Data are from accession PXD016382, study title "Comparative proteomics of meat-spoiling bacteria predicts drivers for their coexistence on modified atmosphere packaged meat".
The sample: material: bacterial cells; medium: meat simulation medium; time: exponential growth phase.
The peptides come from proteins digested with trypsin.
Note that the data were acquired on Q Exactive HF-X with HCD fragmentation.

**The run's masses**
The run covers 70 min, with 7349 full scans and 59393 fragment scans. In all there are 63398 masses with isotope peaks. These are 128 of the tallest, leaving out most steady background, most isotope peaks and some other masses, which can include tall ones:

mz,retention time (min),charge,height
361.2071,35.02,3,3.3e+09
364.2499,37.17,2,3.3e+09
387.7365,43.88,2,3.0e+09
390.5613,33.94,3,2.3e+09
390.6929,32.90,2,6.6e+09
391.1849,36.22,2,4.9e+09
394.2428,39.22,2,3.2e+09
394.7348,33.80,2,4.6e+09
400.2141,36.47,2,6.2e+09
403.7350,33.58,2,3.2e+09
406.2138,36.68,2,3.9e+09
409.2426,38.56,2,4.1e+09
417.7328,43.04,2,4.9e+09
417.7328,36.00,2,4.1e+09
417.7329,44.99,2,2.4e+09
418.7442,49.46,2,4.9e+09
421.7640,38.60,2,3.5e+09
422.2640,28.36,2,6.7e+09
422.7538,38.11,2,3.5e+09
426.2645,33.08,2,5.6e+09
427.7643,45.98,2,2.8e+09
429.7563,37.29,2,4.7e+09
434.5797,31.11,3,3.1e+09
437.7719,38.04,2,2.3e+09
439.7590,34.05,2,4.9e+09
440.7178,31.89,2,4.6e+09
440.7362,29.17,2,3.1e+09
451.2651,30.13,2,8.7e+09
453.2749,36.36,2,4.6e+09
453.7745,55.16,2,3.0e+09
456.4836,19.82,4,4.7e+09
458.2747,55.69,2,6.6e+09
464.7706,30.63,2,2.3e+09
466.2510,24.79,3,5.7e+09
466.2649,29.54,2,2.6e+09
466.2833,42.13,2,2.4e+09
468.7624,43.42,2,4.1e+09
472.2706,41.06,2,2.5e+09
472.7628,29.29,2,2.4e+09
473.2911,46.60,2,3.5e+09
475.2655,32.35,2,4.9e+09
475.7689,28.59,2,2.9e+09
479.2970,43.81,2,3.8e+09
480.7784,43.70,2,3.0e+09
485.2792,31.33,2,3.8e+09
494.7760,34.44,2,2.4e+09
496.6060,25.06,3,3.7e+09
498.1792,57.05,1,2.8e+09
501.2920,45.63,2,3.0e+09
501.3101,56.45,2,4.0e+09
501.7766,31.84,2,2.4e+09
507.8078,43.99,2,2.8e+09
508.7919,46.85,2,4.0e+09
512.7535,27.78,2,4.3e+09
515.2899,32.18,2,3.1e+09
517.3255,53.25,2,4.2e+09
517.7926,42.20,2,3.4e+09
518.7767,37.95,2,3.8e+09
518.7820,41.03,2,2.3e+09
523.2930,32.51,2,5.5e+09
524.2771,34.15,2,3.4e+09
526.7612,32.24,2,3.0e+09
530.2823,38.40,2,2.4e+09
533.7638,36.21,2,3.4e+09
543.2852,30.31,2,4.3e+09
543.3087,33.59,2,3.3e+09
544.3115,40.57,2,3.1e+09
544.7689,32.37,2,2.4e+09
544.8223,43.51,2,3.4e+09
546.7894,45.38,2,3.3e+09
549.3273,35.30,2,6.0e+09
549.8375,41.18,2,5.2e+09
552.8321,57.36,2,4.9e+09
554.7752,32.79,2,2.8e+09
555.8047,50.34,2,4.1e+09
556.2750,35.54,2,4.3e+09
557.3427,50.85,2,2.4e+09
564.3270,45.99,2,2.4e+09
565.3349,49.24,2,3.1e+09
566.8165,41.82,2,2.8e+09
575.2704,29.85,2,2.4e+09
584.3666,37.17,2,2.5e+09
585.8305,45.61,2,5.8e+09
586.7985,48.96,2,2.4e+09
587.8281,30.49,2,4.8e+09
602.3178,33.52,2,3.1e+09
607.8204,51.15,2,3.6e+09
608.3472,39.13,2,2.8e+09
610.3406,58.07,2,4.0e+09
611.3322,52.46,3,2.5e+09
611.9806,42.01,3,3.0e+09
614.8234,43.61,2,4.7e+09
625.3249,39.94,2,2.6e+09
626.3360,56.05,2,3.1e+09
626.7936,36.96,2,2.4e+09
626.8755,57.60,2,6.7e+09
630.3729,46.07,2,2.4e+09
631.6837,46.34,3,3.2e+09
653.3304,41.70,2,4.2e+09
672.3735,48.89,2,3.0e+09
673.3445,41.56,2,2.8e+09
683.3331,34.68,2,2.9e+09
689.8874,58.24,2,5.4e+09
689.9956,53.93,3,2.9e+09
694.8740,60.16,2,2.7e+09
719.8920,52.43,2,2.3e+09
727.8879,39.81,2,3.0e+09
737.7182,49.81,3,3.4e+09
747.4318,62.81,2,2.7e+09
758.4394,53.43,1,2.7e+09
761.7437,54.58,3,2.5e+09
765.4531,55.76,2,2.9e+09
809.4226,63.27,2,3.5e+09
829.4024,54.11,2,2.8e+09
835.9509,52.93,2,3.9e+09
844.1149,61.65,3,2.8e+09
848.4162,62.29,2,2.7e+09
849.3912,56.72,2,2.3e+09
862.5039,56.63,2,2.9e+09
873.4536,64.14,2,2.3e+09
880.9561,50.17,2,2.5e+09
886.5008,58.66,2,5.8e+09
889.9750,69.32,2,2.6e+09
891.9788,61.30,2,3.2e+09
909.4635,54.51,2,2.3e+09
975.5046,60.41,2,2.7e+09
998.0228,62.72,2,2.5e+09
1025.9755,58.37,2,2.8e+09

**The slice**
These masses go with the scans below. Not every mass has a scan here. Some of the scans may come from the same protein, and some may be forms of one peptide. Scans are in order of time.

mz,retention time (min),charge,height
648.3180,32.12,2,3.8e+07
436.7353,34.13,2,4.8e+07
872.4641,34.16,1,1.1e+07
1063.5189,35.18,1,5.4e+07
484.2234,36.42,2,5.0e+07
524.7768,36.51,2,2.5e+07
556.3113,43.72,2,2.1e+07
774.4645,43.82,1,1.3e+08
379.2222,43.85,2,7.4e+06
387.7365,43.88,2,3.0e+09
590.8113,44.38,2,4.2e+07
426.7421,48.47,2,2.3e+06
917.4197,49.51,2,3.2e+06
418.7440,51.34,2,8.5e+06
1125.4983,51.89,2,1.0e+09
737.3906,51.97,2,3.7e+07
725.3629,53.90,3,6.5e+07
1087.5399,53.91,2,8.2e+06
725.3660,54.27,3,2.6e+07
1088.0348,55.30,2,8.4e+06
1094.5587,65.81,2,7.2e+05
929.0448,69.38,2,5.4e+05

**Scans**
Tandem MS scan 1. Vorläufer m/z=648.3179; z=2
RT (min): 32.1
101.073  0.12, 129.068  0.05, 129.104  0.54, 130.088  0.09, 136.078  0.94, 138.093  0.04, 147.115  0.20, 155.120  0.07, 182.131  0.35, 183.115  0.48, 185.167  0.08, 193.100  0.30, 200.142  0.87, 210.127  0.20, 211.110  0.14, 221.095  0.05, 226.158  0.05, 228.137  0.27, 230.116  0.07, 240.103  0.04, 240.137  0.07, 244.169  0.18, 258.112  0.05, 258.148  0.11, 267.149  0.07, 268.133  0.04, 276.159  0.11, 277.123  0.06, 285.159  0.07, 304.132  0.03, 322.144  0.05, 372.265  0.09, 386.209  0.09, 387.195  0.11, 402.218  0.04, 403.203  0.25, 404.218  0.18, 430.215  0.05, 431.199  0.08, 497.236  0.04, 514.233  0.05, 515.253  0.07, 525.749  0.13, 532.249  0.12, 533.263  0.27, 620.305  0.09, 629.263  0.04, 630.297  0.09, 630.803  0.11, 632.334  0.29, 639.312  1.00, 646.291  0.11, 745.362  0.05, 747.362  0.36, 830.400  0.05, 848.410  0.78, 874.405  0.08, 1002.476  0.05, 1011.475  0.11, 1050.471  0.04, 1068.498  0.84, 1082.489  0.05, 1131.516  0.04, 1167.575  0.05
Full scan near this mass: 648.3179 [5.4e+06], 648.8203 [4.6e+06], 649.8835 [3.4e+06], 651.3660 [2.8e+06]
Peak labels: 101.073 a1, 129.104 y1-18, 130.088 y1-17, 136.078 imm(Y), 147.115 y1, 193.100 internal GY-28, 200.142 a2, 210.127 b2-18, 211.110 b2-17, 221.095 internal GY, 228.137 b2, 230.116 internal EQ-28, 240.103 internal EQ-18, 258.112 internal EQ, 258.148 y2-18, 267.149 b3-18, 268.133 b3-17, 276.159 y2, 285.159 b3, 304.132 internal GYT-18, 322.144 internal GYT, 386.209 y3-18, 387.195 y3-17, 404.218 y3, 430.215 b4-18, 431.199 b4-17, 497.236 y8-18(2+), 515.253 y4-18, 525.749 y9-18(2+), 532.249 b5-17, 533.263 y4, 632.334 y5, 639.312 parent-18(2+), 646.291 b6-18, 745.362 b7-18, 747.362 y6, 830.400 y7-18, 848.410 y7, 874.405 b8-18, 1011.475 y8, 1068.498 y9, 1131.516 b10-18, 1167.575 y10
ID: QVGYTDVEQEK, 0.99
Source protein: Trehalose 6-phosphate phosphorylase (C122C_1552, A0ABM9V721)

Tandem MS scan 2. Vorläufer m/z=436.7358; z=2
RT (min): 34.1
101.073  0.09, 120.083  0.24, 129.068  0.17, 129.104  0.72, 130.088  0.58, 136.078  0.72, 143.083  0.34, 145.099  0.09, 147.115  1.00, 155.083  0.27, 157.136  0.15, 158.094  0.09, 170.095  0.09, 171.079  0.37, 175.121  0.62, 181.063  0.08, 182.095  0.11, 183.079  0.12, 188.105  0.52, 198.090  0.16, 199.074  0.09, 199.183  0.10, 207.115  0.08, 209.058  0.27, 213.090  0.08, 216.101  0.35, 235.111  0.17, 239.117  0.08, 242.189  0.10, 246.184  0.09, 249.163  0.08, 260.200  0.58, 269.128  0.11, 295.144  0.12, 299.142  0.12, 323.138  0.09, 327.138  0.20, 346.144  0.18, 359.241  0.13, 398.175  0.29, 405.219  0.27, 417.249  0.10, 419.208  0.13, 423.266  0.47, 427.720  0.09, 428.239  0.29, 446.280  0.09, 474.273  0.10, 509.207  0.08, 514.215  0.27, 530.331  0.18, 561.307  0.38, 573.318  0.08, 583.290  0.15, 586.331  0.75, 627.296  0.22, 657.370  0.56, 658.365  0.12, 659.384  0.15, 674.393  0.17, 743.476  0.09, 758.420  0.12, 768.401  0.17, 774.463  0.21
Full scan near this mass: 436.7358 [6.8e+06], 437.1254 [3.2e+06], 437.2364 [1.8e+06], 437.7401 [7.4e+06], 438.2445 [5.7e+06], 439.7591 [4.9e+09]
Peak labels: 129.104 y1-18, 130.088 y1-17, 136.078 imm(Y), 147.115 y1, 188.105 a2, 198.090 b2-18, 199.074 b2-17, 207.115 internal AY-28, 216.101 b2, 235.111 internal AY, 242.189 y2-18, 260.200 y2, 269.128 b3-18, 299.142 internal YY-28, 327.138 internal YY, 398.175 internal AYY, 423.266 y3, 586.331 y4, 657.370 y5, 758.420 y6
ID: NTAYYLK, 0.99
Source protein: Trehalose 6-phosphate phosphorylase (C122C_1552, A0ABM9V721)

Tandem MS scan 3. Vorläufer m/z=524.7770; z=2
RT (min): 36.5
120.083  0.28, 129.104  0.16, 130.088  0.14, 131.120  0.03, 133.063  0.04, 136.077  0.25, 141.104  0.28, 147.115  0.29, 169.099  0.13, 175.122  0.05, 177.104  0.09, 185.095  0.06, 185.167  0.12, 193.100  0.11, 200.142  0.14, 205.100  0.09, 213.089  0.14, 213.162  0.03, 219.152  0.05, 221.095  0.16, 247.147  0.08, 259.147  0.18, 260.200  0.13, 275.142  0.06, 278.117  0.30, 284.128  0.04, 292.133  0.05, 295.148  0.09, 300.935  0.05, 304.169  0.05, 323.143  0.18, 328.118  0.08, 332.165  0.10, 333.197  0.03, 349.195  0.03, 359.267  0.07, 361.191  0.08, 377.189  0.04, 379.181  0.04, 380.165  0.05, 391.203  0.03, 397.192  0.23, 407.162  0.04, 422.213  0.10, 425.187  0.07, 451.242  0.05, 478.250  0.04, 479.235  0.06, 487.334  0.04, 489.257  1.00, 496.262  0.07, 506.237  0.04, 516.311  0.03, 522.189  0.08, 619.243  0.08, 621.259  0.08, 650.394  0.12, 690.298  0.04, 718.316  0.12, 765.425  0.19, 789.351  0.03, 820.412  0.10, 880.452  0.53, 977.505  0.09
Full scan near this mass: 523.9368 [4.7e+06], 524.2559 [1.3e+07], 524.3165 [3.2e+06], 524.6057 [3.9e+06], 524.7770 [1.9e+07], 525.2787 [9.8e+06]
Peak labels: 129.104 y1-18, 130.088 y1-17, 136.077 imm(Y), 141.104 a2, 147.115 y1, 169.099 b2, 185.095 internal PD-28, 185.167 internal VI-28, 213.089 internal PD, 213.162 internal VI, 260.200 y2, 284.128 b3, 292.133 internal YQ, 328.118 internal PDD, 359.267 y3, 391.203 internal YQV, 407.162 internal DYQ, 487.334 y4, 489.257 y8(2+), 522.189 internal DDYQ, 619.243 internal PDDYQ, 650.394 y5, 718.316 internal PDDYQV, 765.425 y6, 789.351 b7, 880.452 y7, 977.505 y8
ID: APDDYQVIK, 0.99
Source protein: Trehalose 6-phosphate phosphorylase (C122C_1552, A0ABM9V721)

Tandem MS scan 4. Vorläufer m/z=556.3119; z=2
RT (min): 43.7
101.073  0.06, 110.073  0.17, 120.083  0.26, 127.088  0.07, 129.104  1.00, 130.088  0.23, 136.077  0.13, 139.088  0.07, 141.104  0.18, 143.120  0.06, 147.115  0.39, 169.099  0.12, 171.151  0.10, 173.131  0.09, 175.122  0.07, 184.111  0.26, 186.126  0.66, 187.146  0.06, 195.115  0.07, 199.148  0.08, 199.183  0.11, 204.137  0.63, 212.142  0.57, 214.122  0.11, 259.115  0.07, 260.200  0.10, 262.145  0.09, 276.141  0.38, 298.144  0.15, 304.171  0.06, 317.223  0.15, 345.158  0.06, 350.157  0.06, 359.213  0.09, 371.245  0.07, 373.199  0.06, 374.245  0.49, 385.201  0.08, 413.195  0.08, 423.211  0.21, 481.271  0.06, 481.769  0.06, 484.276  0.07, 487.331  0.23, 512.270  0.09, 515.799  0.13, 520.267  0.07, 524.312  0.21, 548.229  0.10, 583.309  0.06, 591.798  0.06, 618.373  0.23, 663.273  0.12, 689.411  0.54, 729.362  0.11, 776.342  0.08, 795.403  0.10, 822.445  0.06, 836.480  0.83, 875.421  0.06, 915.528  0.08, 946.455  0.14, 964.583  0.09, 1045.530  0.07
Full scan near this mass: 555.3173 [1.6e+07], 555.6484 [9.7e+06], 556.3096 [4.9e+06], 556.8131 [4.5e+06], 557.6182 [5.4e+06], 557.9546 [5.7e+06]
Peak labels: 120.083 imm(F), 129.104 y1-18, 130.088 y1-17, 147.115 y1, 186.126 y2-18, 204.137 y2, 212.142 b2-64, 259.115 b2-17, 276.141 b2, 317.223 y3, 350.157 internal FAM, 359.213 b3-64, 374.245 y4, 423.211 b3, 487.331 y5, 524.312 parent-64(2+), 618.373 y6, 689.411 y7, 795.403 b7, 836.480 y8, 964.583 y9
ID: M[Oxidation]KFAMIGLGK, 0.99
Source protein: 6-phosphogluconate dehydrogenase, decarboxylating (gnd, A0A9Q3XT22)

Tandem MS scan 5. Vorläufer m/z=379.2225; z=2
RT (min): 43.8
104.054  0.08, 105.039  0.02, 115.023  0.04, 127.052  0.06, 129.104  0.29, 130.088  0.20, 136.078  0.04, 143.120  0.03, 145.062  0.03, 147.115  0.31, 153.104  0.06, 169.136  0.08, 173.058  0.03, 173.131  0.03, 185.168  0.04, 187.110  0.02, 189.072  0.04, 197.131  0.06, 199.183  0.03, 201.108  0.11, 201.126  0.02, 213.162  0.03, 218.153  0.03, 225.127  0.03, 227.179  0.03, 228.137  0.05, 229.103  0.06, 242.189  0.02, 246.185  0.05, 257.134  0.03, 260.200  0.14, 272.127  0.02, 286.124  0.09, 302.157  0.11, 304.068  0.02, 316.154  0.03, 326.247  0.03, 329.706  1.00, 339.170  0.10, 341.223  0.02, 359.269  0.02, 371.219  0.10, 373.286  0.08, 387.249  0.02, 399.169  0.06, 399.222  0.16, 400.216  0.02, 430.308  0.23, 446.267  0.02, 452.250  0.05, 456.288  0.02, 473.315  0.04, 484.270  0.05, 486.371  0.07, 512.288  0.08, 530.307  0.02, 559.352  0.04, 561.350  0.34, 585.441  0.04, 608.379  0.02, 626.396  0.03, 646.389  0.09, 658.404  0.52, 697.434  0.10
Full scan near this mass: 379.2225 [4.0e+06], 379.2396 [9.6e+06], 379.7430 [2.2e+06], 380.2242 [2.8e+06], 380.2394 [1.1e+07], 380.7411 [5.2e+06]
Peak labels: 104.054 imm(M), 129.104 y1-18, 130.088 y1-17, 147.115 y1, 189.072 b2, 246.185 y2, 302.157 b3, 359.269 y3, 456.288 y4, 626.396 y6
ID: MGLN[Ammonia-loss]LVK, 0.70; something unlisted, 0.30
Source protein: 6-phosphogluconate dehydrogenase, decarboxylating (gnd, A0A9Q3XT22), if the peptide is right

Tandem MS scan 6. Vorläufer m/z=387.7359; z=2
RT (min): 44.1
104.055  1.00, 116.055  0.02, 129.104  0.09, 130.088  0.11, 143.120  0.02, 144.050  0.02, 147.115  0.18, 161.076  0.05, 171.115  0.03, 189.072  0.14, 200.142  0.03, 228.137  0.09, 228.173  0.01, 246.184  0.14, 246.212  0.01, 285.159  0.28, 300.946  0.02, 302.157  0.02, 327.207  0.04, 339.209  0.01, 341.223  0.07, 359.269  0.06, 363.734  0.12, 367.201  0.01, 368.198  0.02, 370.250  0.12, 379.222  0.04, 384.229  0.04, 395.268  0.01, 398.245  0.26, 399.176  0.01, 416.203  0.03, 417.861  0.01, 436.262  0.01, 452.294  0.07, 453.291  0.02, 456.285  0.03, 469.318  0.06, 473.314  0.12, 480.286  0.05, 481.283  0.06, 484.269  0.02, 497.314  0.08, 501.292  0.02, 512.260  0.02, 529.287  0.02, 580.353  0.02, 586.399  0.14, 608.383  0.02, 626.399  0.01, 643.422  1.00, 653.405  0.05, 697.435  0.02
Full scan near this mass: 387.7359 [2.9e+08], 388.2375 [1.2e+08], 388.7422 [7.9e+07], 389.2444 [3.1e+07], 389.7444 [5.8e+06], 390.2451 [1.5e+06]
Peak labels: 104.055 imm(M), 129.104 y1-18, 130.088 y1-17, 143.120 internal GL-28, 147.115 y1, 161.076 a2, 171.115 internal GL, 189.072 b2, 200.142 internal LN-28, 228.137 internal LN, 228.173 y2-18, 246.184 y2, 285.159 internal GLN, 302.157 b3, 327.207 internal NLV, 341.223 internal LNL, 359.269 y3, 379.222 parent-17(2+), 398.245 internal GLNL, 399.176 b4-17, 416.203 b4, 456.285 y4-17, 473.314 y4, 501.292 a5, 512.260 b5-17, 529.287 b5, 586.399 y5, 626.399 y6-17, 643.422 y6
ID: MGLNLVK, 0.99
Source protein: 6-phosphogluconate dehydrogenase, decarboxylating (gnd, A0A9Q3XT22)

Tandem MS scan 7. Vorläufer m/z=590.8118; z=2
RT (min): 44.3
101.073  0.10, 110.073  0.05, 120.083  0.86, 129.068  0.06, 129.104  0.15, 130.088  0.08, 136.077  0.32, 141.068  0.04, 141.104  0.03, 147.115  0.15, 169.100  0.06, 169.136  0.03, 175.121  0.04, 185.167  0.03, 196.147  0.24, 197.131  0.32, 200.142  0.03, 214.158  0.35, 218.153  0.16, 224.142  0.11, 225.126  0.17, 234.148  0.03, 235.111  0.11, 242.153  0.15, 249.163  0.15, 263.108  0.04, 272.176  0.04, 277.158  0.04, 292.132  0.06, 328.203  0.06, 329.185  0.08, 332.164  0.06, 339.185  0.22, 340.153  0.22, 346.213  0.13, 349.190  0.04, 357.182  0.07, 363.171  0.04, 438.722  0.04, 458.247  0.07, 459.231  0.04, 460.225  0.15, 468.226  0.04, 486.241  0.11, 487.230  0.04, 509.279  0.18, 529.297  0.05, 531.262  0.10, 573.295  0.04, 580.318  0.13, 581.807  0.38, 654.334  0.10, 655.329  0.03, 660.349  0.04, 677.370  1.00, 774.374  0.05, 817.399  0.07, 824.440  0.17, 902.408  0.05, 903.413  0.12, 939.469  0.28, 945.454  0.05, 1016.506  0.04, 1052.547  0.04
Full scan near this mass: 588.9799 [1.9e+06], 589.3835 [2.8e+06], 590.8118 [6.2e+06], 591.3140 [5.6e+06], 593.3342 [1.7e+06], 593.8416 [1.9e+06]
Peak labels: 101.073 a1, 120.083 imm(F), 129.104 y1-18, 130.088 y1-17, 136.077 imm(Y), 141.104 internal PA-28, 147.115 y1, 169.100 internal PA, 200.142 y2-18, 214.158 a2, 218.153 y2, 224.142 b2-18, 225.126 b2-17, 235.111 internal AY, 242.153 b2, 263.108 internal DF, 292.132 internal YQ, 328.203 y3-18, 329.185 a3, 332.164 internal PAY, 339.185 y6(2+), 340.153 b3-17, 346.213 y3, 357.182 b3, 363.171 internal AYQ, 460.225 internal PAYQ, 486.241 b4-18, 487.230 b4-17, 509.279 y4, 531.262 internal PAYQA, 580.318 y5, 581.807 parent-18(2+), 654.334 b6-18, 660.349 y6-17, 677.370 y6, 817.399 b7-18, 824.440 y7, 939.469 y8, 945.454 b8-18, 1016.506 b9-18, 1052.547 y9
ID: QLDFPAYQAK, 0.99
Source protein: Trehalose 6-phosphate phosphorylase (C122C_1552, A0ABM9V721)

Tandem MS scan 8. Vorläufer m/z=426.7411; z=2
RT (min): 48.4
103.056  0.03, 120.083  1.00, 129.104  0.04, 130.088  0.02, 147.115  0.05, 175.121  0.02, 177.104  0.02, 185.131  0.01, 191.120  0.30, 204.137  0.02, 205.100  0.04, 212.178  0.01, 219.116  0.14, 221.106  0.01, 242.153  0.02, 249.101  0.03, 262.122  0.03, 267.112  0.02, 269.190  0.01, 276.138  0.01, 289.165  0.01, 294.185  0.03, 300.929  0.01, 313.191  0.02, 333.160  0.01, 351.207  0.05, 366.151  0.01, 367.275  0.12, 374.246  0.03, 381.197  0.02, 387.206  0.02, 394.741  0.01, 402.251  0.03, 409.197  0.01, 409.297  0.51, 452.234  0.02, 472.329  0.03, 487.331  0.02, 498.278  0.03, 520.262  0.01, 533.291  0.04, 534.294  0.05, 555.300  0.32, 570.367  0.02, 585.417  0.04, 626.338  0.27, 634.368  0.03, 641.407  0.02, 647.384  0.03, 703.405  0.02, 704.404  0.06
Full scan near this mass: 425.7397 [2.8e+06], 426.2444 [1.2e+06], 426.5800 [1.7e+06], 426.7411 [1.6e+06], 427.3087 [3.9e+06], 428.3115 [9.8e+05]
Compared with scan 4, the neutral mass is about 259.14 Da lighter. Recurring here: scan 4's y1, y2, y4 and y5.
Peak labels: 120.083 imm(F), 129.104 y1-18, 130.088 y1-17, 147.115 y1, 191.120 a2, 204.137 y2, 219.116 b2, 366.151 b3, 374.246 y4, 394.741 parent-64(2+), 487.331 y5, 570.367 y6-64, 634.368 y6, 641.407 y7-64
ID: FAM[Oxidation]IGLGK, 0.99
Source protein: 6-phosphogluconate dehydrogenase, decarboxylating (gnd, A0A9Q3XT22)

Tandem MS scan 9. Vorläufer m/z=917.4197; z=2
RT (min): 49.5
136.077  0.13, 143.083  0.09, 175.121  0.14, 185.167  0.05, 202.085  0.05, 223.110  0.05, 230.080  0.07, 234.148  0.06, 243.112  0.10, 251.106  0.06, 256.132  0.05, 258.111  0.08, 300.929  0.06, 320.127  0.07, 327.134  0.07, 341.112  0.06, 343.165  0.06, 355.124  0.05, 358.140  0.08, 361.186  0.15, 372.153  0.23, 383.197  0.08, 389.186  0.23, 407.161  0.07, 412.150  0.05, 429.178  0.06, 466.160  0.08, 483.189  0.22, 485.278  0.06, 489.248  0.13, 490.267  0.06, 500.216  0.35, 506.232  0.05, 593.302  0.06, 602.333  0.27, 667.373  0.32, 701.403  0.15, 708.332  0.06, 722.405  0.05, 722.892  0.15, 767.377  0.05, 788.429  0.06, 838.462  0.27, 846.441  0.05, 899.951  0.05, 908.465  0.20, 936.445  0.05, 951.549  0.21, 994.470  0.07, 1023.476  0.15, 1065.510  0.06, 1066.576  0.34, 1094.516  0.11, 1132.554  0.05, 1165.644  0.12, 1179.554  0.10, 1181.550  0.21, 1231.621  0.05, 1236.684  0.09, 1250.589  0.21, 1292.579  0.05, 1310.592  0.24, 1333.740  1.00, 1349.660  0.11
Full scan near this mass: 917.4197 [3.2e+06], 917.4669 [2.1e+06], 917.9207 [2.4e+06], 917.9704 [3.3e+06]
Peak labels: 136.077 imm(Y), 223.110 a2, 234.148 y2, 251.106 b2, 320.127 b3-18, 407.161 b4-18, 506.232 b5-18, 593.302 y5, 708.332 y6, 936.445 y8, 1023.476 y9, 1094.516 y10, 1181.550 y11, 1292.579 y12-18, 1310.592 y12
ID: YSSSVESASDIDDMLSK, 0.99
Source protein: 6-phosphogluconate dehydrogenase, decarboxylating (gnd, A0A9Q3XT22)

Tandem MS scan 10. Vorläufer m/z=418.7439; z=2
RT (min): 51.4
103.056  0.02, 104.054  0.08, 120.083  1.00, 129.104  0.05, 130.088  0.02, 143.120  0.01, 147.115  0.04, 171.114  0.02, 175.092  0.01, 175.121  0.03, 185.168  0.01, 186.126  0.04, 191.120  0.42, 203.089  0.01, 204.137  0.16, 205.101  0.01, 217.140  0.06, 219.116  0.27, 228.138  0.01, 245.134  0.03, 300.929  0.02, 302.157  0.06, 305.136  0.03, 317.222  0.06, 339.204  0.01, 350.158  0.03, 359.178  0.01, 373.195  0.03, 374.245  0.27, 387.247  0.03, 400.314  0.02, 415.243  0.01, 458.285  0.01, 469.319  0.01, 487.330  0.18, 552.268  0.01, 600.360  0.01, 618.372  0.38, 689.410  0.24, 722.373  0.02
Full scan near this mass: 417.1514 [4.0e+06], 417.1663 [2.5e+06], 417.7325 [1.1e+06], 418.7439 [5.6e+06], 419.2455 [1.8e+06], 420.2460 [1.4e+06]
Against scan 8, the neutral mass is about 15.99 Da lighter. Recurring here: that scan's b2, y1, y2, y4 and y5. Moved by the same mass: that scan's b3 to 350.158, y6 to 618.372.
Peak labels: 104.054 imm(M), 120.083 imm(F), 129.104 y1-18, 130.088 y1-17, 143.120 internal IG-28, 147.115 y1, 171.114 internal IG, 175.092 internal AM-28, 186.126 y2-18, 191.120 a2, 203.089 internal AM, 204.137 y2, 217.140 internal MI-28, 219.116 b2, 228.138 internal GLG, 245.134 internal MI, 302.157 internal MIG, 317.222 y3, 350.158 b3, 373.195 internal AMIG, 374.245 y4, 415.243 internal MIGL, 487.330 y5, 618.372 y6, 689.410 y7
ID: FAMIGLGK, 0.99
Source protein: 6-phosphogluconate dehydrogenase, decarboxylating (gnd, A0A9Q3XT22)

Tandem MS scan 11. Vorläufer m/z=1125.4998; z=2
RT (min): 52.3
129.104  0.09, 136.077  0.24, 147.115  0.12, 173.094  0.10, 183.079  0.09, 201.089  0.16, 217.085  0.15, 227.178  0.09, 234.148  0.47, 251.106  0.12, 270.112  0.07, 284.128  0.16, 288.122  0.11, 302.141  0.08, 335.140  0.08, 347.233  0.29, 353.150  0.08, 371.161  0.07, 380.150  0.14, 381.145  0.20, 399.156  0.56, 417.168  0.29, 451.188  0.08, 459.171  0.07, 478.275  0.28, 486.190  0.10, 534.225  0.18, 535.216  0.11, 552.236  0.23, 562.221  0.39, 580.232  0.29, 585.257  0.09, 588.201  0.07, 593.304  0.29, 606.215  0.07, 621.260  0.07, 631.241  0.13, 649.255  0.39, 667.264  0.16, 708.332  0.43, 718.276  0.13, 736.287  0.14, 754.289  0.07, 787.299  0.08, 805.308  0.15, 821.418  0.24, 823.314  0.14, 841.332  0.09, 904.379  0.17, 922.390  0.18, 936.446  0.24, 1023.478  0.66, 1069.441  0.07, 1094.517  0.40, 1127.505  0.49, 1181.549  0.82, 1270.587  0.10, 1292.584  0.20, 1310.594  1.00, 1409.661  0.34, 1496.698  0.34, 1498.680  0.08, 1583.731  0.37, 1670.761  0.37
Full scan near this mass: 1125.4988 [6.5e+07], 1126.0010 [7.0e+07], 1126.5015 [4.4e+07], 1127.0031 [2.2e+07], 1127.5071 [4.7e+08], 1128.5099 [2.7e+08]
Against scan 9, the neutral mass is about 416.16 Da heavier. Recurring here: scan 9's y2, y5, y6, y8, y9, y10, y11 and y12. Moved by the same mass: scan 9's b2 to 667.264 (b6 here).
Peak labels: 129.104 y1-18, 136.077 imm(Y), 147.115 y1, 173.094 a2, 183.079 b2-18, 201.089 b2, 217.085 internal TD, 234.148 y2, 251.106 internal YS, 270.112 internal ATD-18, 284.128 b3-18, 288.122 internal ATD, 302.141 b3, 347.233 y3, 380.150 internal TDY, 399.156 b4-18, 417.168 b4, 451.188 internal ATDY, 478.275 y4, 552.236 a5, 562.221 b5-18, 580.232 b5, 593.304 y5, 649.255 b6-18, 667.264 b6, 708.332 y6, 736.287 b7-18, 821.418 y7, 823.314 b8-18, 841.332 b8, 922.390 b9-18, 936.446 y8, 1023.478 y9, 1069.441 b10, 1094.517 y10, 1181.549 y11, 1292.584 y12-18, 1310.594 y12, 1409.661 y13, 1496.698 y14, 1583.731 y15, 1670.761 y16
ID: EATDYSSSVESASDIDDMLSK, 0.99
Source protein: 6-phosphogluconate dehydrogenase, decarboxylating (gnd, A0A9Q3XT22)

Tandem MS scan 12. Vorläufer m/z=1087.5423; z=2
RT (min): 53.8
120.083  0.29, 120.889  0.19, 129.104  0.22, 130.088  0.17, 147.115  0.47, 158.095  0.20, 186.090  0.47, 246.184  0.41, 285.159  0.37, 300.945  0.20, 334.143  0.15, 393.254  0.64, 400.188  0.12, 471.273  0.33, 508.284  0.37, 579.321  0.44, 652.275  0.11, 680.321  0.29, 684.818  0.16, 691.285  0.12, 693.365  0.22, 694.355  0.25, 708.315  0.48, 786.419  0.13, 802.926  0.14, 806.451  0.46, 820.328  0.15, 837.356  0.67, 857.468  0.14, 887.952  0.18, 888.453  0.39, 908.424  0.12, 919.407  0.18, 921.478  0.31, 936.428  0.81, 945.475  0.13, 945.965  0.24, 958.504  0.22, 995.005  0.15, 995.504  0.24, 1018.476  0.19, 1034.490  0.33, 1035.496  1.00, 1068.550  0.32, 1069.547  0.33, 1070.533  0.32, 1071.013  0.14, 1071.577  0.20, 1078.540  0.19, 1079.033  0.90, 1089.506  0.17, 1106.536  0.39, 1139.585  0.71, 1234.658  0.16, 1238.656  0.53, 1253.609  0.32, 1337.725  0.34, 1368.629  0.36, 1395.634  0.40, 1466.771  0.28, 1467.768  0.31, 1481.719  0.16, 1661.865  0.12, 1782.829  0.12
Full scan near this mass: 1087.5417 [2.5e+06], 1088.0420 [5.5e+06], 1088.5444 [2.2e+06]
Peak labels: 120.083 imm(F), 129.104 y1-18, 130.088 y1-17, 147.115 y1, 158.095 a2, 186.090 b2, 246.184 y2, 285.159 b3, 334.143 internal AFD, 393.254 y3, 400.188 b4, 508.284 y4, 579.321 y5, 680.321 a7, 684.818 b13(2+), 691.285 b7-17, 693.365 y6, 708.315 b7, 806.451 y7, 820.328 b8-17, 837.356 b8, 887.952 y16(2+), 919.407 b9-17, 921.478 y8, 936.428 b9, 945.475 y17(2+), 995.005 y18(2+), 995.504 y18(2+)+i, 1018.476 b10-17, 1035.496 b10, 1068.550 y9, 1069.547 y9+i, 1078.540 parent-18(2+), 1079.033 parent-17(2+), 1089.506 b11-17, 1106.536 b11, 1139.585 y10, 1238.656 y11, 1253.609 b12, 1337.725 y12, 1368.629 b13, 1466.771 y13, 1467.768 y13+i, 1481.719 b14
ID: NAVDNGHEVVAFDLNADFVK, 0.99
Source protein: 6-phosphogluconate dehydrogenase, decarboxylating (gnd, A0A9Q3XT22)

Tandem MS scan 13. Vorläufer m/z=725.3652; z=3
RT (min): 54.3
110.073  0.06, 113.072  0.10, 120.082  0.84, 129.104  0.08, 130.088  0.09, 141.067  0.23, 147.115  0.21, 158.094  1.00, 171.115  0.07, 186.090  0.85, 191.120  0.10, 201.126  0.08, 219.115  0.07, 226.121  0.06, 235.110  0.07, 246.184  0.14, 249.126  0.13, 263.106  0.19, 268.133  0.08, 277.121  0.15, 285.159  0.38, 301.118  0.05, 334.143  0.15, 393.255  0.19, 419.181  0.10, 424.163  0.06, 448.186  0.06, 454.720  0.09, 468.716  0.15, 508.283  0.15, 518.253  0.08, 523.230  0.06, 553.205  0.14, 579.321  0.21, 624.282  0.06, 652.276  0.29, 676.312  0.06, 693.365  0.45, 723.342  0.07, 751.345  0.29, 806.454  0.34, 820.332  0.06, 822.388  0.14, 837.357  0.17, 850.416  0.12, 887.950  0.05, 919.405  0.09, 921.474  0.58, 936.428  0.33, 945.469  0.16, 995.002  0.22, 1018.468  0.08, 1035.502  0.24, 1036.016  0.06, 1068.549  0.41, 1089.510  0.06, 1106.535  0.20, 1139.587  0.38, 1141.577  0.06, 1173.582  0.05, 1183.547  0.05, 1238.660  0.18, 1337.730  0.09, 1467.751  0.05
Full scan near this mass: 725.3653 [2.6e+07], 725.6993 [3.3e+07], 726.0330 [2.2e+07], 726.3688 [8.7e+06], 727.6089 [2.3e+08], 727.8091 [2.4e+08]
Same neutral mass as scan 12, in a different charge state and at about the same time. Shared peaks include scan 12's y8, y9, y10, y11, y12, y16(2+), y17(2+) and y18(2+).
Peak labels: 110.073 imm(H), 120.082 imm(F), 129.104 y1-18, 130.088 y1-17, 147.115 y1, 158.094 a2, 171.115 internal AV, 186.090 b2, 191.120 internal AF-28, 219.115 internal AF, 235.110 internal FD-28, 246.184 y2, 263.106 internal FD, 268.133 b3-17, 285.159 b3, 301.118 internal NAD, 334.143 internal AFD, 393.255 y3, 419.181 b8(2+), 424.163 internal DNGH, 448.186 internal NADF, 468.716 b9(2+), 508.283 y4, 518.253 b10(2+), 579.321 y5, 676.312 b13-17(2+), 693.365 y6, 806.454 y7, 820.332 b8-17, 837.357 b8, 887.950 y16(2+), 919.405 b9-17, 921.474 y8, 936.428 b9, 945.469 y17(2+), 995.002 y18(2+), 1018.468 b10-17, 1035.502 b10, 1068.549 y9, 1089.510 b11-17, 1106.535 b11, 1139.587 y10, 1238.660 y11, 1337.730 y12
ID: NAVDNGHEVVAFDLNADFVK, 0.99
Source protein: 6-phosphogluconate dehydrogenase, decarboxylating (gnd, A0A9Q3XT22)

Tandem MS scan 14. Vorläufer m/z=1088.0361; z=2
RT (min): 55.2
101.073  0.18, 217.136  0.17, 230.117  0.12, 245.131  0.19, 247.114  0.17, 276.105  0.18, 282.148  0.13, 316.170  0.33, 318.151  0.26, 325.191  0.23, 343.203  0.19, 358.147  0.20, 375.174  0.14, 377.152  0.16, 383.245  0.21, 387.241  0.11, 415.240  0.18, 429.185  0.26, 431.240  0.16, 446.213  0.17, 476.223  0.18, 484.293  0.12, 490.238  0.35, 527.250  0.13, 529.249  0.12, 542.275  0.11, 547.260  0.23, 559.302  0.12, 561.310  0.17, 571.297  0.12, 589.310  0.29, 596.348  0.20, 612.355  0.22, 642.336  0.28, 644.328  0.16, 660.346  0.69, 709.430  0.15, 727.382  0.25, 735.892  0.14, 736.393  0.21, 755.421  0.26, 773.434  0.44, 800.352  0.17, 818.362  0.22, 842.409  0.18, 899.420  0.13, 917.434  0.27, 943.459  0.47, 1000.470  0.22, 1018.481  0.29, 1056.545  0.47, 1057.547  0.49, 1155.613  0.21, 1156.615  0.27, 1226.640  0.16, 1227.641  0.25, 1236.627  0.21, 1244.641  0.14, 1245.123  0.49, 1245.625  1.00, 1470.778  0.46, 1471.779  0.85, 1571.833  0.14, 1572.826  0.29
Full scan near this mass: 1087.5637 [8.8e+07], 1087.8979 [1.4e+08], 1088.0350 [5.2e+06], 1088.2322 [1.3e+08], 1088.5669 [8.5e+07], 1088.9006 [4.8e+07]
Peak labels: none
ID: unassigned

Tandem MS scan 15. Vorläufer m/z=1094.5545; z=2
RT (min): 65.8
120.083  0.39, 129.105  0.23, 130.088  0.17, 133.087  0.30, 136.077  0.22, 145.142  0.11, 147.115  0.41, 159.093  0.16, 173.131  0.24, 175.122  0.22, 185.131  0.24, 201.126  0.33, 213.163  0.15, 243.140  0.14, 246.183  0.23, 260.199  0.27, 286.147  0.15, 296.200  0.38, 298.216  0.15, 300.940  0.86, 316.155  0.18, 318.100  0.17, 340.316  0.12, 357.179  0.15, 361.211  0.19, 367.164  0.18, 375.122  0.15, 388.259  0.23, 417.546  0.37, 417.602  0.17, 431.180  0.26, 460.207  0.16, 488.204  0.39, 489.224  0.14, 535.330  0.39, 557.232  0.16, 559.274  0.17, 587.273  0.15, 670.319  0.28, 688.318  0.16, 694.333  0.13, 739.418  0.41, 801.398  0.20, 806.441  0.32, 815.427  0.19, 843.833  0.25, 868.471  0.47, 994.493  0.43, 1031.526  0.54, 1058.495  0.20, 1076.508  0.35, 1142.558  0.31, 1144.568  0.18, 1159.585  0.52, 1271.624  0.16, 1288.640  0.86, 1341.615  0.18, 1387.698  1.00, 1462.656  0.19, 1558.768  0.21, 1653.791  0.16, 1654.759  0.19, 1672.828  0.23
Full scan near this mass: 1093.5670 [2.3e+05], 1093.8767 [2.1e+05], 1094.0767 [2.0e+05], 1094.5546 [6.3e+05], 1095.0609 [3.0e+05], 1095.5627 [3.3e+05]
Peak labels: 120.083 imm(F), 129.105 y1-18, 130.088 y1-17, 136.077 imm(Y), 147.115 y1, 173.131 a2, 201.126 b2, 213.163 internal IV, 260.199 y2, 296.200 b3-18, 316.155 internal SIN[Deamidated], 357.179 internal VEQ, 388.259 y3, 431.180 internal IN[Deamidated]SD, 535.330 y4, 670.319 b7-18, 688.318 b7, 739.418 y6, 801.398 b8, 868.471 y7, 994.493 y17(2+), 1031.526 y8, 1142.558 y9-17, 1159.585 y9, 1271.624 y10-17, 1288.640 y10, 1387.698 y11, 1653.791 b15, 1672.828 y14
ID: LSIN[Deamidated]SDGIVEQYEGFFQLK, 0.95
Source protein: Trehalose 6-phosphate phosphorylase (C122C_1552, A0ABM9V721)

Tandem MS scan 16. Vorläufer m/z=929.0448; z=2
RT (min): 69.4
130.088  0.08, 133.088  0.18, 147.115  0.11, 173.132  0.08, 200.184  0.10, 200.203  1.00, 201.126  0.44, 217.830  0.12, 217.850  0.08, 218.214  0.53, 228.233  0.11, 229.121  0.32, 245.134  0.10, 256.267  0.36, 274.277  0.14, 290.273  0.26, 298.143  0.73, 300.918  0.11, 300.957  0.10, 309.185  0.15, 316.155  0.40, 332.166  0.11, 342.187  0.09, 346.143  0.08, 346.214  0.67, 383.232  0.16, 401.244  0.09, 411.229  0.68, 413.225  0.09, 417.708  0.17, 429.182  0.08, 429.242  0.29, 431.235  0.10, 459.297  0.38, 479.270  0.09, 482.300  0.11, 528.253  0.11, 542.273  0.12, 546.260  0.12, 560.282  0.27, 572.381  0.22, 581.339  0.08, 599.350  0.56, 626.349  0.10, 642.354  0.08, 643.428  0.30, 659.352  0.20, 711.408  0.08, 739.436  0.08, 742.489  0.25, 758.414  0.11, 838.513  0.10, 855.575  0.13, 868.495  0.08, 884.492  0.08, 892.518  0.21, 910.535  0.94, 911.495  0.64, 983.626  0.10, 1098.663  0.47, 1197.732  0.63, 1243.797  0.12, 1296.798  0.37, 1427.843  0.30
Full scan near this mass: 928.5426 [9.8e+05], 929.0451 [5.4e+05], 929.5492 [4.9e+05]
Peak labels: 130.088 y1-17, 147.115 y1, 201.126 a2, 229.121 b2, 245.134 internal IM, 298.143 b3-18, 316.155 b3, 332.166 internal SIM, 346.214 y3, 401.244 a4, 411.229 b4-18, 429.242 b4, 431.235 internal SIMV, 459.297 y4, 542.273 b5-18, 560.282 b5, 572.381 y5, 643.428 y6, 659.352 b6, 742.489 y7, 758.414 b7, 855.575 y8, 983.626 y9, 1098.663 y10, 1197.732 y11, 1296.798 y12, 1427.843 y13
ID: DISIMVVDQIVALIAQK selected as M+1, 0.99
Source protein: Trehalose 6-phosphate phosphorylase (C122C_1552, A0ABM9V721)

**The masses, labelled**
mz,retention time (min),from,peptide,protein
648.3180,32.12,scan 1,QVGYTDVEQEK,Trehalose 6-phosphate phosphorylase (A0ABM9V721)
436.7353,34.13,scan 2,NTAYYLK,Trehalose 6-phosphate phosphorylase (A0ABM9V721)
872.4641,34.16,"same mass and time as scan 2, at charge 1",NTAYYLK,Trehalose 6-phosphate phosphorylase (A0ABM9V721)
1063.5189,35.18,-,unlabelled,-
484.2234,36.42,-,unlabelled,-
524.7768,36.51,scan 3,APDDYQVIK,Trehalose 6-phosphate phosphorylase (A0ABM9V721)
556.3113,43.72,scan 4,M[Oxidation]KFAMIGLGK,gnd
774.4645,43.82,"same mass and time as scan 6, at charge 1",MGLNLVK,gnd
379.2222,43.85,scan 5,MGLN[Ammonia-loss]LVK (uncertain),"gnd, if the peptide is right"
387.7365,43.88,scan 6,MGLNLVK,gnd
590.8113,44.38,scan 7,QLDFPAYQAK,Trehalose 6-phosphate phosphorylase (A0ABM9V721)
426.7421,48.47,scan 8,FAM[Oxidation]IGLGK,gnd
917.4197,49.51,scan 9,YSSSVESASDIDDMLSK,gnd
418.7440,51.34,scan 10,FAMIGLGK,gnd
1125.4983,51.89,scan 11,EATDYSSSVESASDIDDMLSK,gnd
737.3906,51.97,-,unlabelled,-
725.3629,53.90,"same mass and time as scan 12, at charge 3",NAVDNGHEVVAFDLNADFVK,gnd
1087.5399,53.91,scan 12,NAVDNGHEVVAFDLNADFVK,gnd
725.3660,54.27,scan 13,NAVDNGHEVVAFDLNADFVK,gnd
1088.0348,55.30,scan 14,unlabelled,-
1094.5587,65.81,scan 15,LSIN[Deamidated]SDGIVEQYEGFFQLK,Trehalose 6-phosphate phosphorylase (A0ABM9V721)
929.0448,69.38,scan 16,DISIMVVDQIVALIAQK selected as M+1,Trehalose 6-phosphate phosphorylase (A0ABM9V721)

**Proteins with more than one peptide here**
- Scans 1, 2, 3, 7, 15 and 16: 6 peptides of Trehalose 6-phosphate phosphorylase (C122C_1552, A0ABM9V721). These scans cover residues 530-540, 550-578, 595-603, 638-644 and 766-782 of its 790 residues.
- Scans 4, 6, 8, 9, 10, 11, 12 and 13: 6 peptides of 6-phosphogluconate dehydrogenase, decarboxylating (gnd, A0A9Q3XT22). These scans cover residues 1-58 of its 302 residues. Scan 5 may belong here too.